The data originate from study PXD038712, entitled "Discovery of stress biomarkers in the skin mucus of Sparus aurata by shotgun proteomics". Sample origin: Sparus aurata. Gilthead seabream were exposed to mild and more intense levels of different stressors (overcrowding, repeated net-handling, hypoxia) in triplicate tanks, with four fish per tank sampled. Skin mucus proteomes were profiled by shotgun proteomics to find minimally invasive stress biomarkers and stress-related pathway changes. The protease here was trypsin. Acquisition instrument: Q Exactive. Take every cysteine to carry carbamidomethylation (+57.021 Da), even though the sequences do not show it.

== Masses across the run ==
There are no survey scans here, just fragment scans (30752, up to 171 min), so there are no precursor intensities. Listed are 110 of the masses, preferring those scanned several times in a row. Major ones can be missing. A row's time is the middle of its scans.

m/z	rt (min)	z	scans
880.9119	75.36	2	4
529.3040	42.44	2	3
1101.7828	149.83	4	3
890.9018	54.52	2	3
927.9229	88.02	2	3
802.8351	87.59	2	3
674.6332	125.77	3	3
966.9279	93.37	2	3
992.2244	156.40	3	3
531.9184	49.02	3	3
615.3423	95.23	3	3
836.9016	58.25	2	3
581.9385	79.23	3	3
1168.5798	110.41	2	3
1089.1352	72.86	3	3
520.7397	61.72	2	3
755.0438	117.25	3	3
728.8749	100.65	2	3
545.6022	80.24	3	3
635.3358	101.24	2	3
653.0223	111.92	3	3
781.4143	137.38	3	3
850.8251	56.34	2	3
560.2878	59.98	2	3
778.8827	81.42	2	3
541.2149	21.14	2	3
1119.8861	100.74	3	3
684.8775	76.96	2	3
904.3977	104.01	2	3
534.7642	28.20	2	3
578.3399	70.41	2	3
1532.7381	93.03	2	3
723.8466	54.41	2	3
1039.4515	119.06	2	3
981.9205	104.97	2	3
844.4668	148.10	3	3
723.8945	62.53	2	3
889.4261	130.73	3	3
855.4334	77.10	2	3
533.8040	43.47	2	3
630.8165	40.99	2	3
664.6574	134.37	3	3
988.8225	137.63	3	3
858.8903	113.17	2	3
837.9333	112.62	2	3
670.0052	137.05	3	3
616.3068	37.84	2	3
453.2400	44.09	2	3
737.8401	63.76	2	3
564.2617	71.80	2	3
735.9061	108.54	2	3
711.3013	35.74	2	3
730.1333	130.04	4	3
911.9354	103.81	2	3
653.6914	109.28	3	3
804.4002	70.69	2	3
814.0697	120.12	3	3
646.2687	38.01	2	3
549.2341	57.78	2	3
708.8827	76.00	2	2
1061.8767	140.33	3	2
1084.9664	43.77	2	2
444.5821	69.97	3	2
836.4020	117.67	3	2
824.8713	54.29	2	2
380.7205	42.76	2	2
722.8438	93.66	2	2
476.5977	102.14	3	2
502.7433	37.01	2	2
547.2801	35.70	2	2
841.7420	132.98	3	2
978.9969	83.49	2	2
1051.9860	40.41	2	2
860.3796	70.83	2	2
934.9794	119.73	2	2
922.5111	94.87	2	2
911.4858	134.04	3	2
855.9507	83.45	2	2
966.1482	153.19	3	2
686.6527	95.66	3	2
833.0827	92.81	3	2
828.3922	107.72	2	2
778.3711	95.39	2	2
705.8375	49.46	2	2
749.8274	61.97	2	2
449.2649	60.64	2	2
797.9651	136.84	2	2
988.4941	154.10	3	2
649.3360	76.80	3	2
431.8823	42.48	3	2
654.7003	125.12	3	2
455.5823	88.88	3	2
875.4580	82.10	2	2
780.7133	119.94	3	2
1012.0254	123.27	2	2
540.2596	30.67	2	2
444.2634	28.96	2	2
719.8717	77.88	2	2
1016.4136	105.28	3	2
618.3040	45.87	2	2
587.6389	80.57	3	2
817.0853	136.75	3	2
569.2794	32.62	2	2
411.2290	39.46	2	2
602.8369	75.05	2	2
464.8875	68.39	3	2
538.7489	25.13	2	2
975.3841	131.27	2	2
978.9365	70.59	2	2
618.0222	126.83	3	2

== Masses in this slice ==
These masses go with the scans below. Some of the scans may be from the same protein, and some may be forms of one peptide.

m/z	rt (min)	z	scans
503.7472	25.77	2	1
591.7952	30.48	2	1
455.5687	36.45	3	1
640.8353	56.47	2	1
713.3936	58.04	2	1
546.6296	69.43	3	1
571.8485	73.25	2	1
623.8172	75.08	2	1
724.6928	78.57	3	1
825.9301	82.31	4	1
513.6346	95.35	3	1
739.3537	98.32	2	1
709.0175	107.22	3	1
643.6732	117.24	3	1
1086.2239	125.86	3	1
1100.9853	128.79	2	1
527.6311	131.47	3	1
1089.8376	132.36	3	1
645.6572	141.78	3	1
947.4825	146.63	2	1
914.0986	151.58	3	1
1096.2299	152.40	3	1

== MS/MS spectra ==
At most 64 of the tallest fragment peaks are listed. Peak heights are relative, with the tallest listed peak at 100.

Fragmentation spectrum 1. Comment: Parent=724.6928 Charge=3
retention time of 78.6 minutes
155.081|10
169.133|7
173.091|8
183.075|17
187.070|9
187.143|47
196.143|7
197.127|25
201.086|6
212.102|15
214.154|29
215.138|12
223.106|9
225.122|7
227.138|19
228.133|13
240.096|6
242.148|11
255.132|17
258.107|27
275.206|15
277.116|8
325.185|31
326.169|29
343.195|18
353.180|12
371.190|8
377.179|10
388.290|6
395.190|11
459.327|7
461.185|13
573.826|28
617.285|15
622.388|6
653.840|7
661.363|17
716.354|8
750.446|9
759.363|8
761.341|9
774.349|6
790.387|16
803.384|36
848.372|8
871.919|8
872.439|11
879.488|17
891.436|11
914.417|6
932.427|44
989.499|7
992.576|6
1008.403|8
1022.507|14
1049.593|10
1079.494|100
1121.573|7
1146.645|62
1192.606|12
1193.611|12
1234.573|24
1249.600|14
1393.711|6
Peak labels: 275.206: y2 +KK, 388.290: y3 +I, 459.327: y4 +A, 622.388: y5 +Y, 750.446: y6 +Q, 879.488: y7 +E, 992.576: y8 +L, 1049.593: y9 +G, 1146.645: y10 +P, 573.826: y10 2+, 653.840: y11 2+ +C, 1393.711: y12 +S, 790.387: y14 2+ +GE, 871.919: y15 2+ +Y, 1022.507: y18 2+ +LTS, 242.148: b2 +QL, 343.195: b3 +T, 225.122: b2-NH3, 325.185: b3-H2O, 326.169: b3-NH3, 761.341: b7-H2O, 848.372: b8-H2O, 1008.403: b9-H2O, 214.154: a2, 353.180: int. LEQ-H2O, 371.190: int. LEQ
Best match: QLTSYGESCPGLEQYAIKK
Confidence: 0.99
Also possible: none found
Protein: T-complex protein 1 subunit theta (CCT8, A0A671WRU4)

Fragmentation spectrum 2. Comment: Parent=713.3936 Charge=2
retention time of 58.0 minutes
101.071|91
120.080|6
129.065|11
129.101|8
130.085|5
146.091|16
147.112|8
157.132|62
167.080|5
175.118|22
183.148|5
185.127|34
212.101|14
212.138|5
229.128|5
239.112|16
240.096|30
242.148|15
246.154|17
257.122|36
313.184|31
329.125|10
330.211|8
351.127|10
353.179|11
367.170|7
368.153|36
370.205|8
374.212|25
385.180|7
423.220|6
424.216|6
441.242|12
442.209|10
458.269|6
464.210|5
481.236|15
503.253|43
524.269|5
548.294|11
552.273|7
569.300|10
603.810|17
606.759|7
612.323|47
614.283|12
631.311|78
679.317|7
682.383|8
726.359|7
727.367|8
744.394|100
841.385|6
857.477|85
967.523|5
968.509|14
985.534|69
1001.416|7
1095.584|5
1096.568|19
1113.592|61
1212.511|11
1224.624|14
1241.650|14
Peak labels: 175.118: y1 +R, 246.154: y2 +A, 374.212: y3 +Q, 503.253: y4 +E, 631.311: y5 +Q, 744.394: y6 +L, 857.477: y7 +L, 985.534: y8 +Q, 1113.592: y9 +Q, 1241.650: y10 +Q, 185.127: b2 +AL, 313.184: b3 +Q, 441.242: b4 +Q, 569.300: b5 +Q, 682.383: b6 +L, 229.128: y2-NH3, 614.283: y5-NH3, 727.367: y6-NH3, 967.523: y8-H2O, 968.509: y8-NH3, 1095.584: y9-H2O, 1096.568: y9-NH3, 548.294: y9-H2O 2+, 1224.624: y10-NH3, 612.323: y10-H2O 2+, 424.216: b4-NH3, 552.273: b5-NH3, 157.132: a2, 242.148: int. LQ, 257.122: int. QQ, 370.205: int. LQQ, 385.180: int. QQQ, 101.071: imm Q
Best match: ALQQQLLQEQAR
Confidence: 0.99
Also possible: none found
Protein: Desmoplakin b (LOC115591463, A0A671W820)

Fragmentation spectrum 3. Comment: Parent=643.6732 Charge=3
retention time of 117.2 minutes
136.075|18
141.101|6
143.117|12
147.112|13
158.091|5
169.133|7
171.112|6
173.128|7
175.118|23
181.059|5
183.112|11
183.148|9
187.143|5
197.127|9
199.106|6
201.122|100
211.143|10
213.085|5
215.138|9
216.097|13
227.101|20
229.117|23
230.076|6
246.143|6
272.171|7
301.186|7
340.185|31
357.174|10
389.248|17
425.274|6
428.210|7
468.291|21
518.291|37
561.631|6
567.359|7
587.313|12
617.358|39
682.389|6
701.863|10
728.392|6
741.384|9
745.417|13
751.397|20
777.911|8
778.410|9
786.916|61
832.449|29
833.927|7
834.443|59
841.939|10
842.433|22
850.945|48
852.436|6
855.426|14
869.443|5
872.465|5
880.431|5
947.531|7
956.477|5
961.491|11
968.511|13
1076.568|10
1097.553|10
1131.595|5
Peak labels: 175.118: y1 +R, 389.248: y3 +TL, 518.291: y4 +E, 617.358: y5 +V, 745.417: y6 +Q, 832.449: y7 +S, 961.491: y8 +E, 1131.595: y10 +GL, 701.863: y12 2+ +RD, 751.397: y13 2+ +V, 786.916: y14 2+ +A, 850.945: y15 2+ +Q, 229.117: b2 +DL, 357.174: b3 +Q, 428.210: b4 +A, 855.426: b8, 968.511: b9 +L, 1097.553: b10 +E, 158.091: y1-NH3, 728.392: y6-NH3, 777.911: y14-H2O 2+, 778.410: y14-NH3 2+, 841.939: y15-H2O 2+, 842.433: y15-NH3 2+, 201.122: a2, 143.117: int. AV-CO, 171.112: int. AV, 187.143: int. TL-CO, 197.127: int. TL-H2O, 215.138: int. TL, 216.097: int. SQ
Best match: DLQAVRDGLESQVETLR
Confidence: 0.99
Also possible: none found
Protein: Desmoplakin b (LOC115591463, A0A671W820)

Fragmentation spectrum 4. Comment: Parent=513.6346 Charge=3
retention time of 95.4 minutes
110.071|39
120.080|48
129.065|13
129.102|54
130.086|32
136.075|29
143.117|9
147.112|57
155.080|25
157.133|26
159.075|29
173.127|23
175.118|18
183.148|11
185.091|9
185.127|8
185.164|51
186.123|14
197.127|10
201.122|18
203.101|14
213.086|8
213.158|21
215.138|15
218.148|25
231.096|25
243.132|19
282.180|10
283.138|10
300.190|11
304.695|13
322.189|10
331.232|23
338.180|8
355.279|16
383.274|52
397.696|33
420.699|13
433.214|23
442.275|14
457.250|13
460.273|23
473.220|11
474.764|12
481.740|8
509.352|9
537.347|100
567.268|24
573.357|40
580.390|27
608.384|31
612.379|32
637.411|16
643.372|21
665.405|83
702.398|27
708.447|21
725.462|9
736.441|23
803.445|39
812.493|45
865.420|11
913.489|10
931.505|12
Peak labels: 147.112: y1 +K, 218.148: y2 +A, 331.232: y3 +L, 460.273: y4 +E, 573.357: y5 +I, 702.398: y6 +E, 803.445: y7 +T, 931.505: y9 +GA, 383.274: b3 +RLI, 537.347: b5 +PG, 608.384: b6 +A, 304.695: b6 2+, 665.405: b7 +G, 736.441: b8 +A, 129.102: y1-H2O, 130.086: y1-NH3, 201.122: y2-NH3, 913.489: y9-H2O, 457.250: y9-H2O 2+, 474.764: b10-H2O 2+, 355.279: a3, 509.352: a5, 580.390: a6, 637.411: a7, 708.447: a8, 129.065: int. GA, 155.080: int. PG, 157.133: int. LA-CO, 185.127: int. LA, 203.101: int. TE-CO, 213.086: int. TE-H2O, 215.138: int. EI-CO, 231.096: int. TE, 243.132: int. EI, 283.138: int. PGAG, 473.220: int. TEIE
Best match: RLIPGAGATEIELAK
Confidence: 0.99
Also possible: none found
Protein: T-complex protein 1 subunit theta (CCT8, A0A671WRU4)

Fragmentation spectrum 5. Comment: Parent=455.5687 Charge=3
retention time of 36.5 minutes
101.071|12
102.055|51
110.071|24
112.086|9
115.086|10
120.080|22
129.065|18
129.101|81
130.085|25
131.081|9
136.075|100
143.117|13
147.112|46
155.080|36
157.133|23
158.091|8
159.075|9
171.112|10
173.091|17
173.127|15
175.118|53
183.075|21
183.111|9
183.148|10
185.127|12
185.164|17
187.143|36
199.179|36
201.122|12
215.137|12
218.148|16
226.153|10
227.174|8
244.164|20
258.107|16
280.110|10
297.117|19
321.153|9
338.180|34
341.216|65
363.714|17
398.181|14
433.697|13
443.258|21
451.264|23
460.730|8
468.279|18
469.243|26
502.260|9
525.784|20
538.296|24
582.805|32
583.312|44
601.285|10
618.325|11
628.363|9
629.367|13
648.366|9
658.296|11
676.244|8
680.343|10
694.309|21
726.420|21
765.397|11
Peak labels: 175.118: y1 +R, 338.180: y2 +Y, 451.264: y3 +L, 538.296: y4 +S, 469.243: y7 2+ +RNE, 525.784: y8 2+ +L, 582.805: y9 2+ +N, 618.325: y10 2+ +A, 158.091: y1-NH3, 321.153: y2-NH3, 460.730: y7-NH3 2+, 183.075: b2-H2O, 297.117: b3-H2O, 680.343: b6-H2O, 102.055: a1, 173.091: a2, 112.086: imm R-NH3, 136.075: imm Y, 583.312: y9 2+ isotope
Best match: EANLRNESLYR
Confidence: 0.99
Also possible: none found
Protein: Desmoplakin b (LOC115591463, A0A671W820)

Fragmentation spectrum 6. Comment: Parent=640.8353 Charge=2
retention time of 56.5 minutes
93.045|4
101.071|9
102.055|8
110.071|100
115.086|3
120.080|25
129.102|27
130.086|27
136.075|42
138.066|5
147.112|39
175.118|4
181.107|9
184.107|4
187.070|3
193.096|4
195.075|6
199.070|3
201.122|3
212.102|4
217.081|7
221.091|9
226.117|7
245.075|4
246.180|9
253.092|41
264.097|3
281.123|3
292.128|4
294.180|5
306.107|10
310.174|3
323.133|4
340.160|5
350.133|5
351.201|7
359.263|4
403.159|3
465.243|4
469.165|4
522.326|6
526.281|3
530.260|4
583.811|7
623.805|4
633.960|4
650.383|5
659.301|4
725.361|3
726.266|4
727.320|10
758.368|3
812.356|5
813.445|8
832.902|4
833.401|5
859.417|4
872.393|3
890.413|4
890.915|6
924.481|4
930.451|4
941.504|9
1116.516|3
Peak labels: 147.112: y1 +K, 246.180: y2 +V, 359.263: y3 +L, 522.326: y4 +Y, 650.383: y5 +Q, 813.445: y6 +Y, 941.504: y7 +Q, 583.811: y9 2+ +PQ, 212.102: b2 +NP, 340.160: b3 +Q, 129.102: y1-H2O, 130.086: y1-NH3, 924.481: y7-NH3, 195.075: b2-NH3, 323.133: b3-NH3, 184.107: a2, 101.071: imm Q, 136.075: imm Y
Best match: NPQQYQYLVK
Confidence: 0.99
Also possible: none found
Protein: Myosin Ic, paralog b (MYO1C, A0A671Y6T2)

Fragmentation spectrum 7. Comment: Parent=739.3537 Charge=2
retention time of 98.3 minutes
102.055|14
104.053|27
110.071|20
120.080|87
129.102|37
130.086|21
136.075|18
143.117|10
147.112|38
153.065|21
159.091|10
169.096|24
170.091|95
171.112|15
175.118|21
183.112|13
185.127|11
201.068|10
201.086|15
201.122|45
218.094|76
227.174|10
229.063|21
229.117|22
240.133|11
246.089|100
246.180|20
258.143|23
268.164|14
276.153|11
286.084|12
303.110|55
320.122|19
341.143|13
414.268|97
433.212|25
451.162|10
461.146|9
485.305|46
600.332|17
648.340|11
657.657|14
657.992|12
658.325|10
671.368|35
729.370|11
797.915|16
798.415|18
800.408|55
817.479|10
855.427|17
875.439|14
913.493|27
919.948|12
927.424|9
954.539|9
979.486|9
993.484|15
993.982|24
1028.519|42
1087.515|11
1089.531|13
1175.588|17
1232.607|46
Peak labels: 147.112: y1 +K, 246.180: y2 +V, 414.268: y4 +PA, 485.305: y5 +A, 600.332: y6 +D, 671.368: y7 +A, 800.408: y8 +E, 913.493: y9 +I, 1028.519: y10 +D, 1175.588: y11 +F, 1232.607: y12 +G, 246.089: b2 +NM, 303.110: b3 +G, 129.102: y1-H2O, 130.086: y1-NH3, 229.063: b2-NH3, 286.084: b3-NH3, 218.094: a2, 143.117: int. AV-CO, 169.096: int. AP, 171.112: int. AV, 201.086: int. EA, 201.122: int. DI-CO, 229.117: int. DI, 240.133: int. APA, 268.164: int. PAV, 320.122: int. GFD, 451.162: int. MGFD, 102.055: imm E, 104.053: imm M, 120.080: imm F
Best match: NMGFDIEADAPAVK
Confidence: 0.99
Also possible: none found
Protein: T-complex protein 1 subunit theta (CCT8, A0A671WRU4)

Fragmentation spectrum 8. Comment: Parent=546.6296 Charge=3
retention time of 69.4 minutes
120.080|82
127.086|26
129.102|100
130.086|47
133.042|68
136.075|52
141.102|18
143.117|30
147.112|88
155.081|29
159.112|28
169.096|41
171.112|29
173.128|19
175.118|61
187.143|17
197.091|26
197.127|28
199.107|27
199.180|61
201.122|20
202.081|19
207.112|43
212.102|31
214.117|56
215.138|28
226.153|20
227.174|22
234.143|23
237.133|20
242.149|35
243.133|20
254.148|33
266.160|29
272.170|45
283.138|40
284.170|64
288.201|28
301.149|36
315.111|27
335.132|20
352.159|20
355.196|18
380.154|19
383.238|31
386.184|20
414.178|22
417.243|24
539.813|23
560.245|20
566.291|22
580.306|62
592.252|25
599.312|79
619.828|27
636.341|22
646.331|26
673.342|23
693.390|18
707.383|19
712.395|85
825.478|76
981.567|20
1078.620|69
Peak labels: 147.112: y1 +K, 284.170: y2 +H, 383.238: y3 +V, 599.312: y5 +TD, 712.395: y6 +I, 825.478: y7 +I, 981.567: y9 +GV, 1078.620: y10 +P, 539.813: y10 2+, 619.828: y11 2+ +C, 214.117: b2 +VN, 301.149: b3 +S, 560.245: b5 +VC, 129.102: y1-H2O, 130.086: y1-NH3, 266.160: y2-H2O, 197.091: b2-NH3, 283.138: b3-H2O, 254.148: int. PGV, 315.111: int. CPG, 352.159: int. DVH, 414.178: int. VCPG, 133.042: imm C(cam)
Best match: VNSVCPGVIITDVHK
Confidence: 0.99
Also possible: none found
Protein: Zgc:101858 (zgc:101858, A0A671XMP5)

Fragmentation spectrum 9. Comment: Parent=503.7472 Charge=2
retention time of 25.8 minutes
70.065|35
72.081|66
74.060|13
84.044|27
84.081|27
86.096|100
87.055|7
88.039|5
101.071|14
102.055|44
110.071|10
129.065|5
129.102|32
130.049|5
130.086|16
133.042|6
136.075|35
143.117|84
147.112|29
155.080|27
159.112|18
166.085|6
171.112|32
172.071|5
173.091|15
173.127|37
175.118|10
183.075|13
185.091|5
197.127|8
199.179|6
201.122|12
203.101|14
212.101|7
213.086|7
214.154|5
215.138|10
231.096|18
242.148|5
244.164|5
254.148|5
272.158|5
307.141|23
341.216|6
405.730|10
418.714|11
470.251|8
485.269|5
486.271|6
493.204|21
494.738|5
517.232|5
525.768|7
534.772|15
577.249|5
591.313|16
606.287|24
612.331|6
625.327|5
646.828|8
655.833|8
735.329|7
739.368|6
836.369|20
Peak labels: 147.112: y1 +K, 307.141: y2 +C, 493.204: y4 +GE, 606.287: y5 +L, 735.329: y6 +E, 836.369: y7 +T, 171.112: b2 +AV, 272.158: b3 +T, 129.102: y1-H2O, 130.086: y1-NH3, 254.148: b3-H2O, 143.117: a2, 244.164: a3, 494.738: p-H2O 2+, 173.127: int. VT-CO, 201.122: int. VT, 203.101: int. TE-CO, 213.086: int. TE-H2O, 231.096: int. TE, 72.081: imm V, 74.060: imm T, 84.044: imm E-H2O, 84.081: imm K-NH3, 86.096: imm L/I, 102.055: imm E, 133.042: imm C(cam)
Best match: AVTELGECK
Confidence: 0.99
Also possible: none found
Protein: Desmoplakin b (LOC115591463, A0A671W820)

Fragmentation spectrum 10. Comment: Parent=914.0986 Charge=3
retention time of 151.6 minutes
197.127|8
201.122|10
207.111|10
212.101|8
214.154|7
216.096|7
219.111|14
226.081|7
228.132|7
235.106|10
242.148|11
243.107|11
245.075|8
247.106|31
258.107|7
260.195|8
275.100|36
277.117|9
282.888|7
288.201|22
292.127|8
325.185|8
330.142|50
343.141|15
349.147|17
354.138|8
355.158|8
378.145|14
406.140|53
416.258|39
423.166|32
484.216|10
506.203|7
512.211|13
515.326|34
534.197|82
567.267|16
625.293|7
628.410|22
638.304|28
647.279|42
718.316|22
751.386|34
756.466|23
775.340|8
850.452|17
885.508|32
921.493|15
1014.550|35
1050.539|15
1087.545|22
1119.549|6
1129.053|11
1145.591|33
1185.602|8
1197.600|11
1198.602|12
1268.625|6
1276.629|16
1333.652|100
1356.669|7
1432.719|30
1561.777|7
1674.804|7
Peak labels: 567.267: y4, 638.304: y5 +A, 751.386: y6 +I, 850.452: y7 +V, 921.493: y8 +A, 1050.539: y9 +E, 1197.600: y10 +F, 1268.625: y11 +A, 235.106: b2 +AY, 349.147: b3 +N, 512.211: b4 +Y, 625.293: b5 +I, 207.111: a2, 484.216: a4, 1198.602: y10 isotope
Best match: AYNYISDEVDSQSAFEAVIAMFNR
Confidence: 0.90
Also possible: none found
Protein: UDP-glucose ceramide glucosyltransferase-like 1 (UGGT1, A0A671YMB6)

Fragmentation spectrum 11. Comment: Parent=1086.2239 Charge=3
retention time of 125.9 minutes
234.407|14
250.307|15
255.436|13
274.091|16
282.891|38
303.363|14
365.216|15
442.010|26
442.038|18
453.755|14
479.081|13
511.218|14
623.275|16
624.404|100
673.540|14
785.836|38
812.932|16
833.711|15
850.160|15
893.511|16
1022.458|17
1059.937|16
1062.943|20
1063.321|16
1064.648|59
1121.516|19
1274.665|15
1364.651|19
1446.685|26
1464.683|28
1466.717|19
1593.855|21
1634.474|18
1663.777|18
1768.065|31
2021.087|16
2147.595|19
Peak labels: 624.404: y6, 1064.648: y10, 623.275: b6, 1022.458: b10, 1121.516: b11 +V, 1464.683: b14 +LET, 1364.651: b27 2+, 1446.685: b14-H2O, 365.216: int. PPAV
Best match: HSVDPSPSSQVLETPTPDSASAPVLMPPAVLK isolated at M+2
Confidence: 0.90
Also possible: none found
Protein: Phosphatase and actin regulator 4 (LOC115578915, A0A671UT62)

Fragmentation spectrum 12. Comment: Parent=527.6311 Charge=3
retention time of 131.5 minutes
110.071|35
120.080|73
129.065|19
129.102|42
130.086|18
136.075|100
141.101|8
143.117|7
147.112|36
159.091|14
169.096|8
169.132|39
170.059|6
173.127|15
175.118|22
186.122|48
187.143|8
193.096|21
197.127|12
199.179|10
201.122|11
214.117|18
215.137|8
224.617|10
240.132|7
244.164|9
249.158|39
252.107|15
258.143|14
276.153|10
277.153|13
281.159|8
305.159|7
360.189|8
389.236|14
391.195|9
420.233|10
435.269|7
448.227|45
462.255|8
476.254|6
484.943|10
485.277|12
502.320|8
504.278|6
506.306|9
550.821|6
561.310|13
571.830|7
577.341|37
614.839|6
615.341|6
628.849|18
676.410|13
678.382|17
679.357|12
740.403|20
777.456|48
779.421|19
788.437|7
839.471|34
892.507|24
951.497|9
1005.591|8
Peak labels: 147.112: y1 +K, 276.153: y2 +E, 389.236: y3 +L, 502.320: y4 +L, 779.421: y6 +NY, 892.507: y7 +I, 1005.591: y8 +I, 571.830: y9 2+ +H, 628.849: y11 2+ +GG, 678.382: y12 2+ +V, 484.943: y13 3+ +P, 129.065: b2 +GA, 129.102: y1-H2O, 130.086: y1-NH3, 258.143: y2-H2O, 214.117: int. VGG, 252.107: int. GGH, 391.195: int. INY, 448.227: int. PVGGH, 504.278: int. IINY, 561.310: int. PVGGHI, 110.071: imm H, 136.075: imm Y, 485.277: y13 3+ isotope
Best match: GAPVGGHIINYLLEK
Confidence: 0.85
Also possible: GAPVGGHILNYLLEK, probability 0.15
Protein: Myosin Ic, paralog b (MYO1C, A0A671Y6T2)

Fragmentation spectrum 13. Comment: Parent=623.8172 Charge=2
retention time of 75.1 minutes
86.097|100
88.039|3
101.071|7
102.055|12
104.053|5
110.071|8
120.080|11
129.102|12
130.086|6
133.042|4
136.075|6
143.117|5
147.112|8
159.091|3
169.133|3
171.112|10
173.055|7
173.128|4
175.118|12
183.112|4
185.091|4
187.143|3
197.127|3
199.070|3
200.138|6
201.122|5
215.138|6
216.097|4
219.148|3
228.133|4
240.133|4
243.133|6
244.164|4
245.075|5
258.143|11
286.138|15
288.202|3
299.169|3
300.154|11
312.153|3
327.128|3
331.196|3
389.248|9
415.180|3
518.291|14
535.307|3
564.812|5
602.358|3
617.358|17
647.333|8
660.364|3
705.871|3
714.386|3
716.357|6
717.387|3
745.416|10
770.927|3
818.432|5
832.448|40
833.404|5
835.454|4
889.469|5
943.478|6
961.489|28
Compared with scan 3, this peptide measures about 682.38 Da lighter. The peaks in common include that scan's y1, y3, y4, y5, y6, y7 and y8. Shifted by that mass: scan 3's b8 to 173.055 (b2 here), b9 to 286.138 (b3 here), b10 to 415.180 (b4 here).
Peak labels: 175.118: y1 +R, 288.202: y2 +L, 389.248: y3 +T, 518.291: y4 +E, 617.358: y5 +V, 745.416: y6 +Q, 832.448: y7 +S, 961.489: y8 +E, 173.055: b2 +DG, 286.138: b3 +L, 415.180: b4 +E, 943.478: y8-H2O, 88.039: a1, 258.143: a3, 143.117: int. GL-CO, 171.112: int. GL, 187.143: int. TL-CO, 197.127: int. TL-H2O, 200.138: int. QV-CO, 215.138: int. TL, 216.097: int. SQ, 228.133: int. QV, 243.133: int. LE, 300.154: int. GLE, 86.097: imm L/I, 101.071: imm Q, 102.055: imm E
Best match: DGLESQVETLR
Confidence: 0.99
Also possible: none found
Protein: Desmoplakin b (LOC115591463, A0A671W820)

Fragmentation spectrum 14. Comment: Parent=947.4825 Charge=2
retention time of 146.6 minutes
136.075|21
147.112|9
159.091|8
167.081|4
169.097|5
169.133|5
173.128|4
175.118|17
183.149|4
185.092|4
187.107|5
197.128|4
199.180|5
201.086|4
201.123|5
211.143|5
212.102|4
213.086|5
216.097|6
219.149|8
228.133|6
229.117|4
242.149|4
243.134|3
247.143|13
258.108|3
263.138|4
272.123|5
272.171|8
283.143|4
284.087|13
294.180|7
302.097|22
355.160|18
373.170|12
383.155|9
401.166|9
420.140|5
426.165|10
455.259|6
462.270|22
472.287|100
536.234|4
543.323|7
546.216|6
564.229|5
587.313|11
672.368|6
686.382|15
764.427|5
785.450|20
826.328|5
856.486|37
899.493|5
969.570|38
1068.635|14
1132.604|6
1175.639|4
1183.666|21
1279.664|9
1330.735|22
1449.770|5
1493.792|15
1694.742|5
Peak labels: 175.118: y1 +R, 472.287: y4 +PVT, 587.313: y5 +D, 686.382: y6 +V, 785.450: y7 +V, 856.486: y8 +A, 969.570: y9 +I, 1068.635: y10 +V, 1183.666: y11 +D, 1330.735: y12 +F, 1493.792: y13 +Y, 302.097: b3 +EGD, 401.166: b4 +V, 564.229: b5 +Y, 826.328: b7 +FD, 455.259: y4-NH3, 284.087: b3-H2O, 383.155: b4-H2O, 546.216: b5-H2O, 373.170: a4, 536.234: a5, 169.133: int. PV-CO, 173.128: int. VT-CO, 185.092: int. DP-CO, 197.128: int. PV, 201.123: int. VT, 213.086: int. DP, 263.138: int. VY, 272.123: int. GDV, 426.165: int. YFD, 136.075: imm Y
Best match: EGDVYFDVIAVVDPVTR
Confidence: 0.99
Also possible: none found
Protein: UDP-glucose ceramide glucosyltransferase-like 1 (UGGT1, A0A671YMB6)

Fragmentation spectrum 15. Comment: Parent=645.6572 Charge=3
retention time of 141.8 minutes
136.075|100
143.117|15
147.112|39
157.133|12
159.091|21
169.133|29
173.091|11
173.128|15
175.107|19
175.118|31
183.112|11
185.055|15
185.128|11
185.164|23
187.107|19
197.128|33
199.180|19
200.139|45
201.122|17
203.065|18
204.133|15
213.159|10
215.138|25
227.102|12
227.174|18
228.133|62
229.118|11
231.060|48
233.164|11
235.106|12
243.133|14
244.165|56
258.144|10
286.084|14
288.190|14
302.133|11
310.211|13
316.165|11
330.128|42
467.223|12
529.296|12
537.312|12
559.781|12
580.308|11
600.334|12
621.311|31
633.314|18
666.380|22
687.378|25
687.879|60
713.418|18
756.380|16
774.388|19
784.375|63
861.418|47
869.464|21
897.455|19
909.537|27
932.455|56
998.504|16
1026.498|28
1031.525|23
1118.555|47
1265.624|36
Peak labels: 175.118: y1 +R, 467.223: y3 +YE, 580.308: y4 +L, 774.388: y6 +GH, 861.418: y7 +S, 932.455: y8 +A, 1031.525: y9 +V, 1118.555: y10 +S, 559.781: y10 2+, 1265.624: y11 +F, 633.314: y11 2+, 231.060: b2 +DD, 330.128: b3 +V, 756.380: y6-H2O, 203.065: a2, 302.133: a3, 258.144: int. SVA, 136.075: imm Y
Best match: DDVINIFSVASGHLYER
Confidence: 0.99
Also possible: none found
Protein: UDP-glucose ceramide glucosyltransferase-like 1 (UGGT1, A0A671YMB6)
Probable second peptide in the scan: RFGPYYIEPVIAGLDPK (3+, m/z 645.68): 147.112: y1, 244.165: y2, 529.296: y5, 600.334: y6, 621.311: b5, 713.418: y7, 784.375: b6, 897.455: b7, 909.537: y9, 1026.498: b8

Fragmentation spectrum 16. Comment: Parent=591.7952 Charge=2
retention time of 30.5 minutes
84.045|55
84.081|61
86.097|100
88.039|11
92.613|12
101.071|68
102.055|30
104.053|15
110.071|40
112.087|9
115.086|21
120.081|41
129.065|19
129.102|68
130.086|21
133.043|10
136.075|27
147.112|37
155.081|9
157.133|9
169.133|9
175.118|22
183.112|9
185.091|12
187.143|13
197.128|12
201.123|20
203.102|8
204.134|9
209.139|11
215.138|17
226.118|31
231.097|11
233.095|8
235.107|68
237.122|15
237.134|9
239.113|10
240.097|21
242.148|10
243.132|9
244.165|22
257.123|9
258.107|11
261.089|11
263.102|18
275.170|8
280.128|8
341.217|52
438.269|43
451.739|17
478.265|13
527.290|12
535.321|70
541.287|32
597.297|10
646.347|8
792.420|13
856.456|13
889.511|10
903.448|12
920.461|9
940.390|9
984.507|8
Peak labels: 147.112: y1 +K, 244.165: y2 +P, 341.217: y3 +P, 438.269: y4 +P, 535.321: y5 +P, 792.420: y7 +QE, 263.102: b2 +DF, 129.102: y1-H2O, 130.086: y1-NH3, 646.347: y6-H2O, 903.448: y8-NH3, 451.739: y8-H2O 2+, 88.039: a1, 235.107: a2, 84.045: imm E-H2O, 84.081: imm K-NH3, 101.071: imm Q, 102.055: imm E, 120.081: imm F
Best match: DFQQEPPPPK
Confidence: 0.99
Also possible: none found
Protein: Phosphatase and actin regulator 4 (LOC115578915, A0A671UT62)

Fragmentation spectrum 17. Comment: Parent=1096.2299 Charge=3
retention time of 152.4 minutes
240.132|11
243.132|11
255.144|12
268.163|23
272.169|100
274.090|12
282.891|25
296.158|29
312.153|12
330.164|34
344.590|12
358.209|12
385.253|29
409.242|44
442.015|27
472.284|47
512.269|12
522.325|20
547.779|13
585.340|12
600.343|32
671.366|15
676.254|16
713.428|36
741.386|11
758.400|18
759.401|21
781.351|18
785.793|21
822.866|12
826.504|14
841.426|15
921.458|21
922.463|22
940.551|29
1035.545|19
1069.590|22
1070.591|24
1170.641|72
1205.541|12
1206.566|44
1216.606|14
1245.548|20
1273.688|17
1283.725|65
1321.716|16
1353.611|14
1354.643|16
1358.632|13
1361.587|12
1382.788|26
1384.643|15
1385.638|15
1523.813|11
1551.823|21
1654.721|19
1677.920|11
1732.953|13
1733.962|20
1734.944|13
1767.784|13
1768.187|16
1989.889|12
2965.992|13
Peak labels: 272.169: y2 +PR, 385.253: y3 +L, 472.284: y4 +S, 600.343: y5 +Q, 713.428: y6 +L, 826.504: y7 +L, 940.551: y8 +N, 1069.590: y9 +E, 1170.641: y10 +T, 1283.725: y11 +L, 1382.788: y12 +V, 330.164: b3 +LTD, 255.144: y2-NH3, 312.153: b3-H2O, 841.426: b8-H2O, 1070.591: y9 isotope
Best match: LTDLTDSIGECENLTELVLTENLLQSLPR
Confidence: 0.90
Also possible: none found
Protein: Protein scribble homolog (SCRIB, A0A671XTK5)

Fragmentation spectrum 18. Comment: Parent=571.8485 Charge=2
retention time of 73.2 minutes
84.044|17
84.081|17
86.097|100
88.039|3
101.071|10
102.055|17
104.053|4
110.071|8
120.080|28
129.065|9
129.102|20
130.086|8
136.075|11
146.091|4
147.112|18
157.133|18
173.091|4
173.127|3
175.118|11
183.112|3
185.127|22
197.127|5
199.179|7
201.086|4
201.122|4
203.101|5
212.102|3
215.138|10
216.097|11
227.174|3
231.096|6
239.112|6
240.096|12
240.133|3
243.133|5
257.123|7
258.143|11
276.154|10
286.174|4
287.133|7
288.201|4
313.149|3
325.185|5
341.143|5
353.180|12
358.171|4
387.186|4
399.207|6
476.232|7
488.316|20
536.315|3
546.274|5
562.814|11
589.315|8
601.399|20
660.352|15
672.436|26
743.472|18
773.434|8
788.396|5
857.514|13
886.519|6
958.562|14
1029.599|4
Peak labels: 175.118: y1 +R, 288.201: y2 +L, 488.316: y4 +TV, 601.399: y5 +I, 672.436: y6 +A, 743.472: y7 +A, 857.514: y8 +N, 958.562: y9 +T, 1029.599: y10 +A, 185.127: b2 +LA, 286.174: b3 +T, 157.133: a2, 173.091: int. AT, 173.127: int. TV-CO, 183.112: int. TV-H2O, 197.127: int. IT-H2O, 201.122: int. TV, 215.138: int. IT, 216.097: int. TN, 287.133: int. ATN, 358.171: int. ATNA, 86.097: imm L/I
Best match: LATNAAITVLR
Confidence: 0.99
Also possible: none found
Protein: T-complex protein 1 subunit theta (CCT8, A0A671WRU4)
Probable second peptide in the scan: QQLLALAEEK (2+, m/z 571.82): 147.112: y1, 257.123: b2, 276.154: y2, 476.232: y4, 589.315: y5, 660.352: y6, 773.434: y7, 886.519: y8

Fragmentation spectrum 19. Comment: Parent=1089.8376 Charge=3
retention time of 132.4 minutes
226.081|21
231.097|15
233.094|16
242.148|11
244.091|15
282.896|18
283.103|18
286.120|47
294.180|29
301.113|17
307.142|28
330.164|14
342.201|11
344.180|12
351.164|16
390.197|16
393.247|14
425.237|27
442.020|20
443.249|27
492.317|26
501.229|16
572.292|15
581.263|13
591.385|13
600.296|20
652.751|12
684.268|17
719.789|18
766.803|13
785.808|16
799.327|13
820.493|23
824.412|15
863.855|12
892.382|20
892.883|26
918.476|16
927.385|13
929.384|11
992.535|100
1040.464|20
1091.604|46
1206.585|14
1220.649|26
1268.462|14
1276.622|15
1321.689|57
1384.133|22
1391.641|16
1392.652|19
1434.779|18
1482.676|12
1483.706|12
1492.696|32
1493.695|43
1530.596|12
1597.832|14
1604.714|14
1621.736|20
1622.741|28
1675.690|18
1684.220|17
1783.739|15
Peak labels: 294.180: y2 +FK, 393.247: y3 +V, 492.317: y4 +V, 591.385: y5 +V, 820.493: y7 +TQ, 992.535: y9 +GD, 1091.604: y10 +V, 1220.649: y11 +E, 1321.689: y12 +T, 1434.779: y13 +L, 1597.832: y14 +Y, 1482.676: y26 2+, 233.094: b2 +MT, 918.476: y8-NH3, 286.120: b3-H2O, 581.263: b6-H2O, 330.164: int. TEV, 344.180: int. LTE, 443.249: int. LTEV
Best match: MTAPTPEEMGHCDNVYLTEVGDTQVVVFK
Confidence: 0.90
Also possible: none found
Protein: T-complex protein 1 subunit theta (CCT8, A0A671WRU4)

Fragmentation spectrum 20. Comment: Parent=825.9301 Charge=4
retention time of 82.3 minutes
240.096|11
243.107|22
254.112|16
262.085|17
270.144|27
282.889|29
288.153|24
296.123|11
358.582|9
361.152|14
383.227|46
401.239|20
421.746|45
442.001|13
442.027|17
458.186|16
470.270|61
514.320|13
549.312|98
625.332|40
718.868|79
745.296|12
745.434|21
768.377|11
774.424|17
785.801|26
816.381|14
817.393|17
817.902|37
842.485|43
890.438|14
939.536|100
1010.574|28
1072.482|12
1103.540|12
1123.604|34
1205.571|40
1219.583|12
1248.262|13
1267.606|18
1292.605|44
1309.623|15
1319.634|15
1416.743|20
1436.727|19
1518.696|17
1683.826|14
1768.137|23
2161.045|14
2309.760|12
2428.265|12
Peak labels: 549.312: y5, 745.434: y7 +PV, 842.485: y8 +P, 421.746: y8 2+, 939.536: y9 +P, 470.270: y9 2+, 1010.574: y10 +A, 1683.826: y17, 288.153: b3 +TVS, 401.239: b4 +L, 514.320: b5 +I, 270.144: b3-H2O, 383.227: b4-H2O, 458.186: int. PSSAD
Best match: TVSLIVDDPPRPSPAAPSSADSEAPPPVPPHAK isolated at M+1
Confidence: 0.90
Also possible: none found
Protein: Phosphatase and actin regulator 4 (LOC115578915, A0A671UT62)

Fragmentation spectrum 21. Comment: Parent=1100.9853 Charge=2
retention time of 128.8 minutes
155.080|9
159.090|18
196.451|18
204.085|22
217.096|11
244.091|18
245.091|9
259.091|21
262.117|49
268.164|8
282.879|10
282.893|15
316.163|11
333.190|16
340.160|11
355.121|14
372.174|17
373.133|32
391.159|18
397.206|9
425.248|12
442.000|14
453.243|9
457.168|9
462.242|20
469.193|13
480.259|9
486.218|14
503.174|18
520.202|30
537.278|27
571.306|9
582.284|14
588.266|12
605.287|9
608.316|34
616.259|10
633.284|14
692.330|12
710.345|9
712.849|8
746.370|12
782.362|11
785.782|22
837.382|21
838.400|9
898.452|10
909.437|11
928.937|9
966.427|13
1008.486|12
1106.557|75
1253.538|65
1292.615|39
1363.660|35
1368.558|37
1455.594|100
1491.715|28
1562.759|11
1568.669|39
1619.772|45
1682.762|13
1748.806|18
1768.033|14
Peak labels: 333.190: y2 +WK, 480.259: y3 +F, 537.278: y4 +G, 608.316: y5 +A, 837.382: y7 +ND, 966.427: y8 +E, 1253.538: y11 +GTE, 1368.558: y12 +D, 1455.594: y13 +S, 1568.669: y14 +L, 262.117: b2 +FN, 391.159: b3 +E, 520.202: b4 +E, 633.284: b5 +L, 746.370: b6 +L, 316.163: y2-NH3, 245.091: b2-NH3, 503.174: b4-NH3, 616.259: b5-NH3, 605.287: a5, 244.091: int. NE, 259.091: int. EE, 355.121: int. NEE-H2O, 372.174: int. EEL, 373.133: int. NEE, 486.218: int. NEEL, 159.090: imm W
Best match: FNEELLSDGTEENDAGFWK
Confidence: 0.99
Also possible: none found
Protein: UDP-glucose ceramide glucosyltransferase-like 1 (UGGT1, A0A671YMB6)

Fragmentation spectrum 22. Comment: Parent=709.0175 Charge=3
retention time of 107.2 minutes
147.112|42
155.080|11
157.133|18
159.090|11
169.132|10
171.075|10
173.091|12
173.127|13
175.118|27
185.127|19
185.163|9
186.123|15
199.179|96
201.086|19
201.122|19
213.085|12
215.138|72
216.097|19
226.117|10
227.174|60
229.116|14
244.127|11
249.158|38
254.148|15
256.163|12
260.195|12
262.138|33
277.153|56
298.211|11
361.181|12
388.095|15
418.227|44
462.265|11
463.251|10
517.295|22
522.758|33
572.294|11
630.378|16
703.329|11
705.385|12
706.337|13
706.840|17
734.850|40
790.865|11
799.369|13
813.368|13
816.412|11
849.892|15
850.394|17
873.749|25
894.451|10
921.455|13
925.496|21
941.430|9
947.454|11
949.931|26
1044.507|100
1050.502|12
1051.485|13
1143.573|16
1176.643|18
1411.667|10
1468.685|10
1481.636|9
Peak labels: 147.112: y1 +K, 262.138: y2 +D, 418.227: y4 +GV, 517.295: y5 +V, 630.378: y6 +L, 1411.667: y12, 706.337: y12 2+, 1468.685: y13 +G, 734.850: y13 2+, 799.369: y14 2+ +E, 849.892: y15 2+ +T, 949.931: y17 2+ +AE, 227.174: b2 +IL, 298.211: b3 +A, 244.127: y2-H2O, 199.179: a2, 256.163: int. VGV, 159.090: imm W, 706.840: y12 2+ isotope, 850.394: y15 2+ isotope
Best match: ILAETEGPCSNHWLVGVDK
Confidence: 0.99
Also possible: none found
Protein: N-acetyl-D-glucosamine kinase (NAGK, A0A671VNY9)

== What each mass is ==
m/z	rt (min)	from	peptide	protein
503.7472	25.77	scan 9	AVTELGECK	Desmoplakin b (A0A671W820)
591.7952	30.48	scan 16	DFQQEPPPPK	Phosphatase and actin regulator 4 (A0A671UT62)
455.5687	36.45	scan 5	EANLRNESLYR	Desmoplakin b (A0A671W820)
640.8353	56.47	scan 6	NPQQYQYLVK	MYO1C
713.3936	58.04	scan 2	ALQQQLLQEQAR	Desmoplakin b (A0A671W820)
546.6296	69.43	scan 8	VNSVCPGVIITDVHK	Zgc:101858 (A0A671XMP5)
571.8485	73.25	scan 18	LATNAAITVLR	CCT8
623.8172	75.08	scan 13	DGLESQVETLR	Desmoplakin b (A0A671W820)
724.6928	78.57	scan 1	QLTSYGESCPGLEQYAIKK	CCT8
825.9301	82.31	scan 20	TVSLIVDDPPRPSPAAPSSADSEAPPPVPPHAK isolated at M+1	Phosphatase and actin regulator 4 (A0A671UT62)
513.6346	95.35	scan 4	RLIPGAGATEIELAK	CCT8
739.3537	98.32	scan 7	NMGFDIEADAPAVK	CCT8
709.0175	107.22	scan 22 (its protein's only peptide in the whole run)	ILAETEGPCSNHWLVGVDK	NAGK (rests on one peptide)
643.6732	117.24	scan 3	DLQAVRDGLESQVETLR	Desmoplakin b (A0A671W820)
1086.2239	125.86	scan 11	HSVDPSPSSQVLETPTPDSASAPVLMPPAVLK isolated at M+2	Phosphatase and actin regulator 4 (A0A671UT62)
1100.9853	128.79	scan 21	FNEELLSDGTEENDAGFWK	UGGT1
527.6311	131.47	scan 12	GAPVGGHIINYLLEK	MYO1C
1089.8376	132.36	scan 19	MTAPTPEEMGHCDNVYLTEVGDTQVVVFK	CCT8
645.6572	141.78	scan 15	DDVINIFSVASGHLYER	UGGT1
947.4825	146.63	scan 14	EGDVYFDVIAVVDPVTR	UGGT1
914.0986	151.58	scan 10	AYNYISDEVDSQSAFEAVIAMFNR	UGGT1
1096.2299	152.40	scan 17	LTDLTDSIGECENLTELVLTENLLQSLPR	SCRIB

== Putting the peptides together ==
- Scans 1, 4, 7, 18 and 19: 5 peptides of T-complex protein 1 subunit theta (CCT8, A0A671WRU4). These scans cover residues 336-364, 407-440, 477-490 and 510-520 of its 557 residues.
- Scans 2, 3, 5, 9 and 13: 5 peptides of Desmoplakin b (LOC115591463, A0A671W820). These scans cover residues 1210-1218, 1251-1267, 1349-1360 and 1363-1373 of its 2365 residues.
- Scans 6 and 12: 2 peptides of Myosin Ic, paralog b (MYO1C, A0A671Y6T2). These scans cover residues 252-266 and 302-311 of its 1108 residues.
- Scans 10, 14, 15 and 21: 4 peptides of UDP-glucose ceramide glucosyltransferase-like 1 (UGGT1, A0A671YMB6). These scans cover residues 545-568, 973-989, 1207-1225 and 1245-1261 of its 1539 residues.
- Scans 11, 16 and 20: 3 peptides of Phosphatase and actin regulator 4 (LOC115578915, A0A671UT62). These scans cover residues 510-519, 565-597 and 695-726 of its 1098 residues.